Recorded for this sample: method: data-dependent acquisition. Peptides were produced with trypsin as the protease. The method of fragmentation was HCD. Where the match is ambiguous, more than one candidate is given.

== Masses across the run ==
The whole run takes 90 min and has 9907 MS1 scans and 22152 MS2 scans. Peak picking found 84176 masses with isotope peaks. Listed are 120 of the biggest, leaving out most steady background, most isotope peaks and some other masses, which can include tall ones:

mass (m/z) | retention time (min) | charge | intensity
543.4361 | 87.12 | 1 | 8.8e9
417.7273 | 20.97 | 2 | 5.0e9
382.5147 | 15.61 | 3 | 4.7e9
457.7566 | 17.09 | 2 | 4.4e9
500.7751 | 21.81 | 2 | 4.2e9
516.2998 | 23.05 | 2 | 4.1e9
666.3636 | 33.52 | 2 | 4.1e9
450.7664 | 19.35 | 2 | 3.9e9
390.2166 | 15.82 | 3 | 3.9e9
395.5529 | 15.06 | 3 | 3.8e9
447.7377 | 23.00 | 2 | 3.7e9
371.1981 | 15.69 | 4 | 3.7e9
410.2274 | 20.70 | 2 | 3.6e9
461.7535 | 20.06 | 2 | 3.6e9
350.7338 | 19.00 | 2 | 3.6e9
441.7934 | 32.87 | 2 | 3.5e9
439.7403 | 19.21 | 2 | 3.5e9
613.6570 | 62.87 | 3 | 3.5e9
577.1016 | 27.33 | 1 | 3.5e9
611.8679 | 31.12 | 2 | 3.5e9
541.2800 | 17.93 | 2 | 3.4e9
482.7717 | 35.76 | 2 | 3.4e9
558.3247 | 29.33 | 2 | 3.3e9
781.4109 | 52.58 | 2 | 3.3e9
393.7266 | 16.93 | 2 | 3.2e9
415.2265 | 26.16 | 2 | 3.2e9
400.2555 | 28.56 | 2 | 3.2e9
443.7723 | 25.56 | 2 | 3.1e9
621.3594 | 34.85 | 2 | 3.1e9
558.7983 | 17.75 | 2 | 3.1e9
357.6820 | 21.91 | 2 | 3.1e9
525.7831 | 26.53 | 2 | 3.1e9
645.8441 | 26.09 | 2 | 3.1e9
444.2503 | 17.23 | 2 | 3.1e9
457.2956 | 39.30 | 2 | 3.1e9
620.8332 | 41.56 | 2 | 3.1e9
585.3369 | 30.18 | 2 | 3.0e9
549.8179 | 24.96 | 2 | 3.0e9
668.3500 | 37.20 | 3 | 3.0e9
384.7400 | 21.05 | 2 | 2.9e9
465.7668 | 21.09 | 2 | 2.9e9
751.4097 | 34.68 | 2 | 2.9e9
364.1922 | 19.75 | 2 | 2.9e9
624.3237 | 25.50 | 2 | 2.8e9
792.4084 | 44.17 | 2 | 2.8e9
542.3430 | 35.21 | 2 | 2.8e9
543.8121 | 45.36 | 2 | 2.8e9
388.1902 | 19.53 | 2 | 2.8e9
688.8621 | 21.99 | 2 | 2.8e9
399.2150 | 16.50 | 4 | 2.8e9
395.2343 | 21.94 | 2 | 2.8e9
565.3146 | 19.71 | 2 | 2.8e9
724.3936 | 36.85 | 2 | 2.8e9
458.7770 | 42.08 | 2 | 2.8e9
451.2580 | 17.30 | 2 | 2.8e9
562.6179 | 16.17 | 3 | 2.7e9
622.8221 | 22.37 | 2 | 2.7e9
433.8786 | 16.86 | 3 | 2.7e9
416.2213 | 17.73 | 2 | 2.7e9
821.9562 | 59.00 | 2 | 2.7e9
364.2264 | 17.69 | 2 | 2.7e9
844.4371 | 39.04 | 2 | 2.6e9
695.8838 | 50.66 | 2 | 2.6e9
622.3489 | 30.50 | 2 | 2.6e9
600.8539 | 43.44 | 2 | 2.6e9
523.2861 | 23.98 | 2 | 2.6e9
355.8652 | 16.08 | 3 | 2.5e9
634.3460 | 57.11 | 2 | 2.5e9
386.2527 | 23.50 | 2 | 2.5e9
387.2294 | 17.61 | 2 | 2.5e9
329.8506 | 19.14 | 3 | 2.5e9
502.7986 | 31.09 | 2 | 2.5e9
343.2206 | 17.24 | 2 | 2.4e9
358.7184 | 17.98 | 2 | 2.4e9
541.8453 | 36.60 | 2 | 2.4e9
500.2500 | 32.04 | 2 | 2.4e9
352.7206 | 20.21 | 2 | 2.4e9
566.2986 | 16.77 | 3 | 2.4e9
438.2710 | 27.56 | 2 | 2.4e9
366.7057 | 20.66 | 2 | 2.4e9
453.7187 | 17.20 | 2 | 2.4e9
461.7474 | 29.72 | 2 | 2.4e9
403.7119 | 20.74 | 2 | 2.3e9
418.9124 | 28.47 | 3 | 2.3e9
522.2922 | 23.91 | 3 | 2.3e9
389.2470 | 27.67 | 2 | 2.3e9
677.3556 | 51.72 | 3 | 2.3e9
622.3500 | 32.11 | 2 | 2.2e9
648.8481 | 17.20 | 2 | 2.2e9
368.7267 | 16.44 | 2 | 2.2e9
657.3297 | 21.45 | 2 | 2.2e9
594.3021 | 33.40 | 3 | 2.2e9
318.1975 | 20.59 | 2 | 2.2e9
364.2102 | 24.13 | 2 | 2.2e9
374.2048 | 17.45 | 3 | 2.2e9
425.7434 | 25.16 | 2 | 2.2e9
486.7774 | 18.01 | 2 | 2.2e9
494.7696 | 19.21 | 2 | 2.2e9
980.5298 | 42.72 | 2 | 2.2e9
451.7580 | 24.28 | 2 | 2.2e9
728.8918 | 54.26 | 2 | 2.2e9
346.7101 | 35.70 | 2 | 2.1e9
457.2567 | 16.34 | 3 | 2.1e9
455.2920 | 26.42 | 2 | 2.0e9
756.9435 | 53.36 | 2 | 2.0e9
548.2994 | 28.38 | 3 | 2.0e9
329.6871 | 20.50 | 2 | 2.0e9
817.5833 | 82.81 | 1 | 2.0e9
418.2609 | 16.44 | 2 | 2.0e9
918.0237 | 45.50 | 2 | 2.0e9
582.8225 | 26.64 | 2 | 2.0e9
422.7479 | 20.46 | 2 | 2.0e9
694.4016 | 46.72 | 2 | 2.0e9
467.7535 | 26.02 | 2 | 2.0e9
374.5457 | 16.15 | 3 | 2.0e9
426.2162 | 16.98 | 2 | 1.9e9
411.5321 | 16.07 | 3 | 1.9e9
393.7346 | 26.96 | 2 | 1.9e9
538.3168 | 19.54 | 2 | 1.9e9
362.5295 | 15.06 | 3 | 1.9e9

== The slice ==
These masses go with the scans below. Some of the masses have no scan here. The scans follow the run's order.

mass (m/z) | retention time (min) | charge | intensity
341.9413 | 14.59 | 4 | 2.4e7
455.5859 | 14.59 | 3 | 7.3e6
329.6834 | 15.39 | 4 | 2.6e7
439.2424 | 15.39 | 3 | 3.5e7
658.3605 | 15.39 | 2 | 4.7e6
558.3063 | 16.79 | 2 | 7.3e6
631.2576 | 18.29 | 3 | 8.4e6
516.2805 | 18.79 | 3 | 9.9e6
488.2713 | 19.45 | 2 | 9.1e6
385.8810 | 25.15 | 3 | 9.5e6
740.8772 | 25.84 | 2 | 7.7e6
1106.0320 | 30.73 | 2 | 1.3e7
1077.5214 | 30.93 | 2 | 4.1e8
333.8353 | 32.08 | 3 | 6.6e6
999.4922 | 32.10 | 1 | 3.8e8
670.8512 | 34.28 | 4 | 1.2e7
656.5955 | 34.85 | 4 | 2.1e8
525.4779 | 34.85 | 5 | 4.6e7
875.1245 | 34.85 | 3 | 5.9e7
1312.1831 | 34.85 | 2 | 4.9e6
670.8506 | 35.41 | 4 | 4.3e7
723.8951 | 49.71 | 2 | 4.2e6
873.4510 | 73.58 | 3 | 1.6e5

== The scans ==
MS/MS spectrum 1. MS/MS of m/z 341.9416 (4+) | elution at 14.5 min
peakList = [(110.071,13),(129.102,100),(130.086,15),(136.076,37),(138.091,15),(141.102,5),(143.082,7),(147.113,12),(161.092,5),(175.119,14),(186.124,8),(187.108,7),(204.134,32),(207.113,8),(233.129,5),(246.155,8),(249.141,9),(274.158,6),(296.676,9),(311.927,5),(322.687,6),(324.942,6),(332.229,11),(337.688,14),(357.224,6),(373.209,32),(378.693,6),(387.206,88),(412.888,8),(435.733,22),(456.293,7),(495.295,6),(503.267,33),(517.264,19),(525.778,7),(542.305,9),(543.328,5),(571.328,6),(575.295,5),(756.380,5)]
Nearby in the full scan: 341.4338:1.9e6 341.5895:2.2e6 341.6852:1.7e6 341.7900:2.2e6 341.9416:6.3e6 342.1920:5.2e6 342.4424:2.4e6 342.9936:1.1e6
Possible peptides:
* AYRRPEPYKGK (prob. 0.99)
Annotated peaks:
129.102	y1-H2O
387.206	b6²⁺
136.076	immonium Y
204.134	y2
435.733	b7²⁺
517.264	b8²⁺
130.086	y1-NH3
337.688	p-NH3⁴⁺
147.113	y1
332.229	y3
296.676	y5²⁺
186.124	y2-H2O
207.113	a2
187.108	y2-NH3
378.693	b6-NH3²⁺
274.158	b4²⁺
495.295	y4
322.687	b5²⁺
756.380	b6-NH3

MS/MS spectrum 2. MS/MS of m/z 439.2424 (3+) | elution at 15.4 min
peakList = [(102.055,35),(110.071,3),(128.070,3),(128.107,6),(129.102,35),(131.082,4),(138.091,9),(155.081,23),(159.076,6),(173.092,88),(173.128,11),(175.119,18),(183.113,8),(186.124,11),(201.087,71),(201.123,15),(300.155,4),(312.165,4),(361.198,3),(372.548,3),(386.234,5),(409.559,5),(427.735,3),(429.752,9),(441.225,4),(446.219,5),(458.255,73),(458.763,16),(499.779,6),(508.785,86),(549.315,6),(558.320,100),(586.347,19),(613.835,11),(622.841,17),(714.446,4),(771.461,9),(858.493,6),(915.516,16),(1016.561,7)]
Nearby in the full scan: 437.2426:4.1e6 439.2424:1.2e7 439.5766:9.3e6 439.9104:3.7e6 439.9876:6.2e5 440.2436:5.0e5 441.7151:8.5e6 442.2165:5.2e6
Possible peptides:
* AEVTGSGKKPWR (prob. 0.99)
Annotated peaks:
558.320	y10²⁺
173.092	a2
508.785	y9²⁺
458.255	y3
201.087	b2
102.055	immonium E
586.347	y4
175.119	y1
622.841	y11²⁺
915.516	y8
201.123	int(VT)
613.835	y11-H2O²⁺
186.124	int(GK)
173.128	int(VT-CO)
771.461	y6
429.752	y7²⁺
183.113	int(VT-H2O)
1016.561	y9
549.315	y10-H2O²⁺
159.076	int(TG)
858.493	y7
499.779	y9-H2O²⁺
386.234	y6²⁺
300.155	b3
131.082	int(TG-CO)
714.446	y5
441.225	y3-NH3
372.548	y10³⁺
361.198	y2

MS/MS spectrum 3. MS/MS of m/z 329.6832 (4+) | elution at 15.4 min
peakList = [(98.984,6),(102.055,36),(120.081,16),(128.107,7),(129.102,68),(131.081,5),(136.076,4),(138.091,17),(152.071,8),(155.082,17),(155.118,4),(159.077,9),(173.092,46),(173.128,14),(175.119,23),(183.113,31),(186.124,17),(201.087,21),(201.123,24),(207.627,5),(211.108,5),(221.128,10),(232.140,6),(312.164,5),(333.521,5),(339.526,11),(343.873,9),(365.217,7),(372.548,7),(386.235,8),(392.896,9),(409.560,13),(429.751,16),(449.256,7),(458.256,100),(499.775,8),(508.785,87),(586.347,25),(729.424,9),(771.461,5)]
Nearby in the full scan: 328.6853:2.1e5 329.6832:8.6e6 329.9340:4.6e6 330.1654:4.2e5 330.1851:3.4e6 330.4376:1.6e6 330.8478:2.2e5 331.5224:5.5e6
Same neutral mass as scan 2, at another charge and at about the same time. Shared peaks include scan 2's b2, y1, y4, y6, y6²⁺, y7²⁺, y9²⁺ and y10³⁺.
Possible peptides:
* AEVTGSGKKPWR (prob. 0.99)
Annotated peaks:
508.785	y9²⁺
173.092	a2
102.055	immonium E
183.113	int(VT-H2O)
586.347	y4
201.123	int(VT)
175.119	y1
201.087	b2
186.124	int(GK)
429.751	y7²⁺
173.128	int(VT-CO)
339.526	y9³⁺
159.077	int(TG)
386.235	y6²⁺
499.775	y9-H2O²⁺
372.548	y10³⁺
449.256	y8-H2O²⁺
131.081	int(TG-CO)
771.461	y6

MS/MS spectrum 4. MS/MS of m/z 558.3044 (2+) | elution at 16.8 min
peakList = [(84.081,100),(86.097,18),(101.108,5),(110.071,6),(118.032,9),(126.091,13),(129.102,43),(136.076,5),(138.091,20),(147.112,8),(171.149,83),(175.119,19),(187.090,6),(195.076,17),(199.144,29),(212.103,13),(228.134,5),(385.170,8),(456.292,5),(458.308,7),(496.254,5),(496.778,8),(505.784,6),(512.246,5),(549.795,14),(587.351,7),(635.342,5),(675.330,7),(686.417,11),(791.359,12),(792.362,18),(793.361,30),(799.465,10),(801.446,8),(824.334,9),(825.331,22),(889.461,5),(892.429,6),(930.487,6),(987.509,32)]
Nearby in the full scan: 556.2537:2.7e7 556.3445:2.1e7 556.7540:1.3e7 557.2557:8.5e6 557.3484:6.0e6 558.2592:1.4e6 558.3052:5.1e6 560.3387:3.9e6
Possible peptides:
* KGEDVEK[Acetyl]LR (prob. 0.90)
Annotated peaks:
84.081	immonium K-NH3
987.509	y8
175.119	y1
86.097	immonium L/I
549.795	p-NH3²⁺
126.091	immonium K(ac)-NH3
686.417	y5
801.446	y6
587.351	y4
458.308	y3
930.487	y7
101.108	a1

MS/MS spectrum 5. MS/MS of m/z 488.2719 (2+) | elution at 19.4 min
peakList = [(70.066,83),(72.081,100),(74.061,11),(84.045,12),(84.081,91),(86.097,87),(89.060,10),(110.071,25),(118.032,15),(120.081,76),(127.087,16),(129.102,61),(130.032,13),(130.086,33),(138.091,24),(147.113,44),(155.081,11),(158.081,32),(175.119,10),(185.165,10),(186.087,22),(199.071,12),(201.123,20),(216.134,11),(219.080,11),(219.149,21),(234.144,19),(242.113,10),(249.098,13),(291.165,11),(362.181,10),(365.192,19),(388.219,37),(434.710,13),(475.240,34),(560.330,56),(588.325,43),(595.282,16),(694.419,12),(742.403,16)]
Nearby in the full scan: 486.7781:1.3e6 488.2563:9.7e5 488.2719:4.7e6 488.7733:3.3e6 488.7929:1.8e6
Possible peptides:
* [Carbamidomethyl]-RFNIPGSK (prob. 0.70)
Annotated peaks:
84.081	immonium K-NH3
86.097	immonium L/I
70.066	immonium P
120.081	immonium F
129.102	y1-H2O
560.330	a4
147.113	y1
588.325	b4
388.219	y4
475.240	b3
130.086	y1-NH3
234.144	y2
127.087	int(PG-CO)
742.403	b6
155.081	int(PG)
291.165	y3
216.134	y2-H2O
242.113	int(PGS)

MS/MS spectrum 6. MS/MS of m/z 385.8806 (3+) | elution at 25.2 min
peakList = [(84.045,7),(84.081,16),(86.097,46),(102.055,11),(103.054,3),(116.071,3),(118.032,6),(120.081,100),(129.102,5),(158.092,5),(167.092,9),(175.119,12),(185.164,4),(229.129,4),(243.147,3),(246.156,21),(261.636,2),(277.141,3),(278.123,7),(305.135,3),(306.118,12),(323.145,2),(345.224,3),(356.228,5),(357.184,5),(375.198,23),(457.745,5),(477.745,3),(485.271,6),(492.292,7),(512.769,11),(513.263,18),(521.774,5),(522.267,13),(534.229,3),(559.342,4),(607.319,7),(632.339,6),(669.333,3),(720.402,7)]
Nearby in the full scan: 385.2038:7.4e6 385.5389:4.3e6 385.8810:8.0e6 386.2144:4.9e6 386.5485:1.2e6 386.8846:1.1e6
Possible peptides:
* LQH[Carbamidomethyl]IDFVRA (prob. 0.75)
Annotated peaks:
120.081	immonium F
86.097	immonium L/I
246.156	y2
513.263	y8-NH3²⁺
512.769	y8-H2O²⁺
492.292	y4
607.319	y5
84.045	immonium Q-NH3
720.402	y6
457.745	y7²⁺
521.774	y8²⁺
229.129	y2-NH3
345.224	y3
323.145	int(QH[Carbamidomethyl])

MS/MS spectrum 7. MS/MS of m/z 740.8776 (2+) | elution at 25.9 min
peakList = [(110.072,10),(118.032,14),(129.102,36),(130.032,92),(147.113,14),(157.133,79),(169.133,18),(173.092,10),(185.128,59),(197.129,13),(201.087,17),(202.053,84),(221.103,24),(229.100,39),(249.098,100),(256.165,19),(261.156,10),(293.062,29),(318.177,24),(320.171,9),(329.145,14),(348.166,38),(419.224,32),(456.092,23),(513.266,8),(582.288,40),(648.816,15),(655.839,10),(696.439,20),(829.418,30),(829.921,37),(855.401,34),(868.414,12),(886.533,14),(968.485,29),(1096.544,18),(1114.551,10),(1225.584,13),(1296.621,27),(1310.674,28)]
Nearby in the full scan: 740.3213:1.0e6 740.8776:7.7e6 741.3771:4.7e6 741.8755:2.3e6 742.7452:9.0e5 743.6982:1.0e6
Possible peptides:
* AGLEAALESH[Carbamidomethyl]AQAR (prob. 0.25)
* ALGEAALE[Carbamidomethyl]SHAQAR (prob. 0.05)
Annotated peaks under the best match:
855.401	y7
968.485	y8
110.072	immonium H
513.266	b6

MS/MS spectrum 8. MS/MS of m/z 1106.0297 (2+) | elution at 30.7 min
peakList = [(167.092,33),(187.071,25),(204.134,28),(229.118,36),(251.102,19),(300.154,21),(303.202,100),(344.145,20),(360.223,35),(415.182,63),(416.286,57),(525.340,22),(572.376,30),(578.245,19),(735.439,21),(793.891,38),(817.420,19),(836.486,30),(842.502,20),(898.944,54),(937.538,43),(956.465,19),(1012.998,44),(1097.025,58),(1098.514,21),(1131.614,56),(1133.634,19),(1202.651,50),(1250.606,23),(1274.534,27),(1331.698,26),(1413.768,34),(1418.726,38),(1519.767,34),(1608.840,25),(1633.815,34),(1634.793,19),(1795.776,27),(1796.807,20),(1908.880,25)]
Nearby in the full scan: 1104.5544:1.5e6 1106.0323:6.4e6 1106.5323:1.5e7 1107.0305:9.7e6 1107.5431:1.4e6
Possible peptides:
* ADIDYNTSEAH[Carbamidomethyl]TTYGVIGVK (prob. 0.45)
* ADIDYNTSEAH[Carbamidomethyl]TTYGVLGVK (prob. 0.45)
The sequence fits with Ile and with Leu.
Annotated peaks under the best match:
303.202	y3
415.182	b4
1097.025	p-H2O²⁺
416.286	y4
1131.614	y10
898.944	y16²⁺
1202.651	y11
1012.998	y18²⁺
937.538	y9
1418.726	y13
229.118	int(DI)
1633.815	y15
1519.767	y14
836.486	y8
572.376	y6
1274.534	b11
1795.776	b16
1331.698	y12
187.071	b2
735.439	y7
300.154	b3
344.145	int(DID)
956.465	y17²⁺
578.245	b5

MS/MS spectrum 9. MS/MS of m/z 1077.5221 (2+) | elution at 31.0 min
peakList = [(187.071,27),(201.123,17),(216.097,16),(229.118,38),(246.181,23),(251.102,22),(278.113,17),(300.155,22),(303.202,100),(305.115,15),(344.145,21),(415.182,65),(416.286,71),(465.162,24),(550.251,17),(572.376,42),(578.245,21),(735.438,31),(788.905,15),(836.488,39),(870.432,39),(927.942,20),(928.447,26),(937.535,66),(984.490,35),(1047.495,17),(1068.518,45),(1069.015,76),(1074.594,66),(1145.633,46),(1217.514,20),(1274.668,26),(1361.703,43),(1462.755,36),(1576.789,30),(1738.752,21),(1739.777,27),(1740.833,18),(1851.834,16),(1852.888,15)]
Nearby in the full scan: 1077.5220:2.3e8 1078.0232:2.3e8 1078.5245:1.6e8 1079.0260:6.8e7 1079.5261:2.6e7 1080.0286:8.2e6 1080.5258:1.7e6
Possible peptides:
* ADIDYNTSEAHTTYGVIGVK (prob. 0.65)
* ADIDYNTSEAHTTYGVLGVK (prob. 0.30)
The sequence fits with Ile and with Leu.
Annotated peaks under the best match:
303.202	y3
1069.015	p-NH3²⁺
416.286	y4
1074.594	y10
937.535	y9
415.182	b4
1145.633	y11
1068.518	p-H2O²⁺
1361.703	y13
572.376	y6
870.432	y16²⁺
836.488	y8
229.118	int(DI)
1462.755	y14
984.490	y18²⁺
735.438	y7
1576.789	y15
187.071	b2
1274.668	y12
928.447	y17²⁺ isotope
246.181	y2
300.155	b3
344.145	int(DID)
1738.752	b16
578.245	b5
927.942	y17²⁺
1217.514	b11
550.251	a5
278.113	int(YN)
201.123	int(DI-CO)
1851.834	b17
216.097	int(NT)
788.905	y15²⁺

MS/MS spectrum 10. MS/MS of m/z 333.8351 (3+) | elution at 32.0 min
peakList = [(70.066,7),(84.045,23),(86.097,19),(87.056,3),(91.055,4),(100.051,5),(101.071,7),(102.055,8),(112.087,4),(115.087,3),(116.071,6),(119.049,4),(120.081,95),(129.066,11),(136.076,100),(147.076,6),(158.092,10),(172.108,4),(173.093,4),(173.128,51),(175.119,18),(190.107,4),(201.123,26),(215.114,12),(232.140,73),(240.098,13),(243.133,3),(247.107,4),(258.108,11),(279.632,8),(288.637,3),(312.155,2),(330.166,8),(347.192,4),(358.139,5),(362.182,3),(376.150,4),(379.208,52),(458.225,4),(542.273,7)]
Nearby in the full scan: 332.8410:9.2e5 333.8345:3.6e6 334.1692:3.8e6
Possible peptides:
* SLEQYFGR (prob. 0.99)
Annotated peaks:
136.076	immonium Y
120.081	immonium F
232.140	y2
379.208	y3
173.128	a2
201.123	b2
84.045	immonium E-H2O
86.097	immonium L/I
175.119	y1
240.098	int(EQ-H2O)
215.114	y2-NH3
258.108	int(EQ)
158.092	y1-NH3
330.166	b3
102.055	immonium E
101.071	immonium Q
542.273	y4
190.107	y3²⁺
112.087	immonium R-NH3
458.225	b4
362.182	y3-NH3
243.133	int(LE)
312.155	b3-H2O

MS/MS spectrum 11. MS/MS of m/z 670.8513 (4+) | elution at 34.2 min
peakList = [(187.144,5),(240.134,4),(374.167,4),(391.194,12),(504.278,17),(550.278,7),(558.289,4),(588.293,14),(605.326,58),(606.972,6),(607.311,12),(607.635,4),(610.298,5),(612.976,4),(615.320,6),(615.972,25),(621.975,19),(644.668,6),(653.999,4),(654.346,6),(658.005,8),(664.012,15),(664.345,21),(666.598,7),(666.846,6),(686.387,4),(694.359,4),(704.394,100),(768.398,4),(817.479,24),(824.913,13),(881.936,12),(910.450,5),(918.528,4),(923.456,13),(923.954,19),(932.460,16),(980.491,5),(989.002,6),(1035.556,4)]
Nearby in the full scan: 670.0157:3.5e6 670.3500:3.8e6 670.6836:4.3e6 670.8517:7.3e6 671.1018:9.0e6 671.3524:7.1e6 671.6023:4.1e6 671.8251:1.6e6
Possible peptides:
* KQVSDGVAHIH[Carbamidomethyl]ASFNNTIVTITDR (prob. 0.30)
* KQVSDGVAH[Carbamidomethyl]IHASFNNTIVTITDR (prob. 0.05)
Positional isomers that this scan does not fully resolve.
Annotated peaks under the best match:
704.394	y6
605.326	y5
817.479	y7
621.975	b17³⁺
923.954	b17-NH3²⁺
504.278	y4
932.460	b17²⁺
588.293	b16³⁺
923.456	b17-H2O²⁺
824.913	b15²⁺
881.936	b16²⁺
391.194	y3
666.598	p-NH3⁴⁺
550.278	b15³⁺
989.002	b18²⁺
666.846	p-NH3⁴⁺ isotope
980.491	b18-NH3²⁺
1035.556	b10
374.167	y3-NH3
918.528	y8
694.359	b13²⁺
686.387	y6-H2O
558.289	b5
240.134	b2-NH3

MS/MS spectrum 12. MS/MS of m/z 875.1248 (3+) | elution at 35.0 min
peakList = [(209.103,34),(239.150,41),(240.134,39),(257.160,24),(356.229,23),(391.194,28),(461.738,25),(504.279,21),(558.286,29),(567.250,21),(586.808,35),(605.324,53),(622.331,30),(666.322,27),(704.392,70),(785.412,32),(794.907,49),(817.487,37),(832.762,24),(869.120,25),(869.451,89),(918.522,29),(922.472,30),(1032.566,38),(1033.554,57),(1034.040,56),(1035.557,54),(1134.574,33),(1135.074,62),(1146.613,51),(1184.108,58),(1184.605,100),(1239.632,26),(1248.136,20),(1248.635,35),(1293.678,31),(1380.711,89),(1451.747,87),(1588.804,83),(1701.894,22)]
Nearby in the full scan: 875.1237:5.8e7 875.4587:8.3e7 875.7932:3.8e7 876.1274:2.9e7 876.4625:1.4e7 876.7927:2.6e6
Possible peptides:
* KQVSDGVAHIHASFNNTIVTITDR (prob. 0.99)
Annotated peaks:
1184.605	y22²⁺ isotope
869.451	p-NH3³⁺
1380.711	y12
1451.747	y13
1588.804	y14
704.392	y6
1135.074	y21²⁺ isotope
1184.108	y22²⁺
1033.554	y19²⁺
1035.557	b10
605.324	y5
1146.613	y10
794.907	y14²⁺
239.150	b2-H2O
240.134	b2-NH3
1032.566	y9
817.487	y7
586.808	b11²⁺
1248.635	y23²⁺ isotope
209.103	int(AH)
1134.574	y21²⁺
785.412	b8
1293.678	y11
622.331	b12²⁺
922.472	b9
558.286	b5
918.522	y8
391.194	y3
1239.632	y23-NH3²⁺
869.120	p-H2O³⁺
461.738	b9²⁺
257.160	b2
356.229	b3
1701.894	y15
504.279	y4
1248.136	y23²⁺

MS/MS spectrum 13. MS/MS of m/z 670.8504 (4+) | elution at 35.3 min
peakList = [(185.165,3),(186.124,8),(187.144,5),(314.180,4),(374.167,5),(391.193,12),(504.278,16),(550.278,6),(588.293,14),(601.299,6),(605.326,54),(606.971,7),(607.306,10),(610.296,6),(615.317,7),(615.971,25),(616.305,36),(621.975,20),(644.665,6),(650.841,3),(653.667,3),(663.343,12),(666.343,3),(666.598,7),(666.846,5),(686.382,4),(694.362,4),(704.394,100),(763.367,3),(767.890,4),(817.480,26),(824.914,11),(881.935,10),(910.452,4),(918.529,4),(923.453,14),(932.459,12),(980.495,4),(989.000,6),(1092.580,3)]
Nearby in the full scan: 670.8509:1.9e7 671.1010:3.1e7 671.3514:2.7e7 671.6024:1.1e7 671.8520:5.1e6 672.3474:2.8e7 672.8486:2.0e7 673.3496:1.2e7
Possible peptides:
* K[Carbamidomethyl]QVSDGVAHIHASFNNTIVTITDR (prob. 0.50)
* [Carbamidomethyl]-KQVSDGVAHIHASFNNTIVTITDR (prob. 0.40)
Positional isomers that this scan does not fully resolve.
Annotated peaks under the best match:
704.394	y6
605.326	y5
817.480	y7
621.975	b17³⁺
504.278	y4
588.293	b16³⁺
923.453	b17-H2O²⁺
932.459	b17²⁺
391.193	y3
824.914	b15²⁺
881.935	b16²⁺
666.598	p-NH3⁴⁺
550.278	b15³⁺
989.000	b18²⁺
666.846	p-NH3⁴⁺ isotope
374.167	y3-NH3
314.180	b2
980.495	b18-NH3²⁺
767.890	b14²⁺
918.529	y8
686.382	y6-H2O
694.362	b13²⁺
650.841	b12²⁺
1092.580	b10
666.343	p-H2O⁴⁺

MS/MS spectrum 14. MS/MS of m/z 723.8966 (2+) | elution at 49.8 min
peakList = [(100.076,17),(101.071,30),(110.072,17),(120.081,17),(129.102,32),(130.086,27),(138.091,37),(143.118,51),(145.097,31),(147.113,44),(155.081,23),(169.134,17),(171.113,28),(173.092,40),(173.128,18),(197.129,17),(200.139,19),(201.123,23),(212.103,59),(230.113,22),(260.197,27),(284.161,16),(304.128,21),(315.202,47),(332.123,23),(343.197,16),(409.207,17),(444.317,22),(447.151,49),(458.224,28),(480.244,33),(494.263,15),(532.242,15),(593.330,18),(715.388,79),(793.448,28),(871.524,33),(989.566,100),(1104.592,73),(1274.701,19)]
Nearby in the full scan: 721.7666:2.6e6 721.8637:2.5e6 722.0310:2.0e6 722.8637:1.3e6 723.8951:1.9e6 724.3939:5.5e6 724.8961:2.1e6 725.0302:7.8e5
Possible peptides:
* ATGIDPVSLIAFDK (prob. 0.99)
Annotated peaks:
989.566	y9
715.388	p-NH3²⁺
1104.592	y10
212.103	b3-H2O
143.118	int(GI-CO)
315.202	a4
147.113	y1
173.092	b2
480.244	y4
129.102	y1-H2O
145.097	a2
793.448	y7
458.224	b5
171.113	int(GI)
130.086	y1-NH3
155.081	b2-H2O
201.123	int(SL)
230.113	b3
1274.701	y12
593.330	y5
173.128	int(SL-CO)
409.207	y3
120.081	immonium F
197.129	int(PV)
169.134	int(PV-CO)
343.197	b4
284.161	int(PVS)

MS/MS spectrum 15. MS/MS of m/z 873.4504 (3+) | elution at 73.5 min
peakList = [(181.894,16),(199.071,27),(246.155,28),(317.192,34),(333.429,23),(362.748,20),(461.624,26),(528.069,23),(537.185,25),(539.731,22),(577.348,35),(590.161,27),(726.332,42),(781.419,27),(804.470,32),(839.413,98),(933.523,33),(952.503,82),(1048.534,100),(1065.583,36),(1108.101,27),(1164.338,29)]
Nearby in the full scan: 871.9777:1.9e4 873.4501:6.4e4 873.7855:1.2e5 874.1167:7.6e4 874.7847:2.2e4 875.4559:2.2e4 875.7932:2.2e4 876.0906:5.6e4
Possible peptides:
* EMALEDVLIITNEVDENLFLAAR (prob. 0.90)
Annotated peaks:
1048.534	y9
577.348	y5
317.192	y3
933.523	y8
804.470	y7
246.155	y2

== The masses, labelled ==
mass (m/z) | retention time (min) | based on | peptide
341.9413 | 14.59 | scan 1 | AYRRPEPYKGK
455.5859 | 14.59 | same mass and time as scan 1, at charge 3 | AYRRPEPYKGK
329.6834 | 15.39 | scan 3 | AEVTGSGKKPWR
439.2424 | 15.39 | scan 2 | AEVTGSGKKPWR
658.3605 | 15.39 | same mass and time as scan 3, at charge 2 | AEVTGSGKKPWR
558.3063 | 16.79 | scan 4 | KGEDVEK[Acetyl]LR
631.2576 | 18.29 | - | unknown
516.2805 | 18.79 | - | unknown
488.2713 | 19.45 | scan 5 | [Carbamidomethyl]-RFNIPGSK (uncertain)
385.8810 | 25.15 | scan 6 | LQH[Carbamidomethyl]IDFVRA (uncertain)
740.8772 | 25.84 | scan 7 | AGLEAALESH[Carbamidomethyl]AQAR (only a guess)
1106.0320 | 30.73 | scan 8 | ADIDYNTSEAH[Carbamidomethyl]TTYGVIGVK (I or L uncertain)
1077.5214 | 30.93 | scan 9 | ADIDYNTSEAHTTYGVIGVK (I or L uncertain)
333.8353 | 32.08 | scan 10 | SLEQYFGR
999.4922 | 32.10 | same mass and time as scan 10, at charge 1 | SLEQYFGR
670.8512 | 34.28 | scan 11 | KQVSDGVAHIH[Carbamidomethyl]ASFNNTIVTITDR (only a guess)
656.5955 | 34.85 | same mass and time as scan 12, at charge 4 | KQVSDGVAHIHASFNNTIVTITDR
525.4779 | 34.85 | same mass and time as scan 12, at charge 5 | KQVSDGVAHIHASFNNTIVTITDR
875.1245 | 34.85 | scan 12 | KQVSDGVAHIHASFNNTIVTITDR
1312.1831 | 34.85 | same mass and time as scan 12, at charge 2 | KQVSDGVAHIHASFNNTIVTITDR
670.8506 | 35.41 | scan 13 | K[Carbamidomethyl]QVSDGVAHIHASFNNTIVTITDR (site uncertain)
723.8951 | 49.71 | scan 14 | ATGIDPVSLIAFDK
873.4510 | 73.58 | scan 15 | EMALEDVLIITNEVDENLFLAAR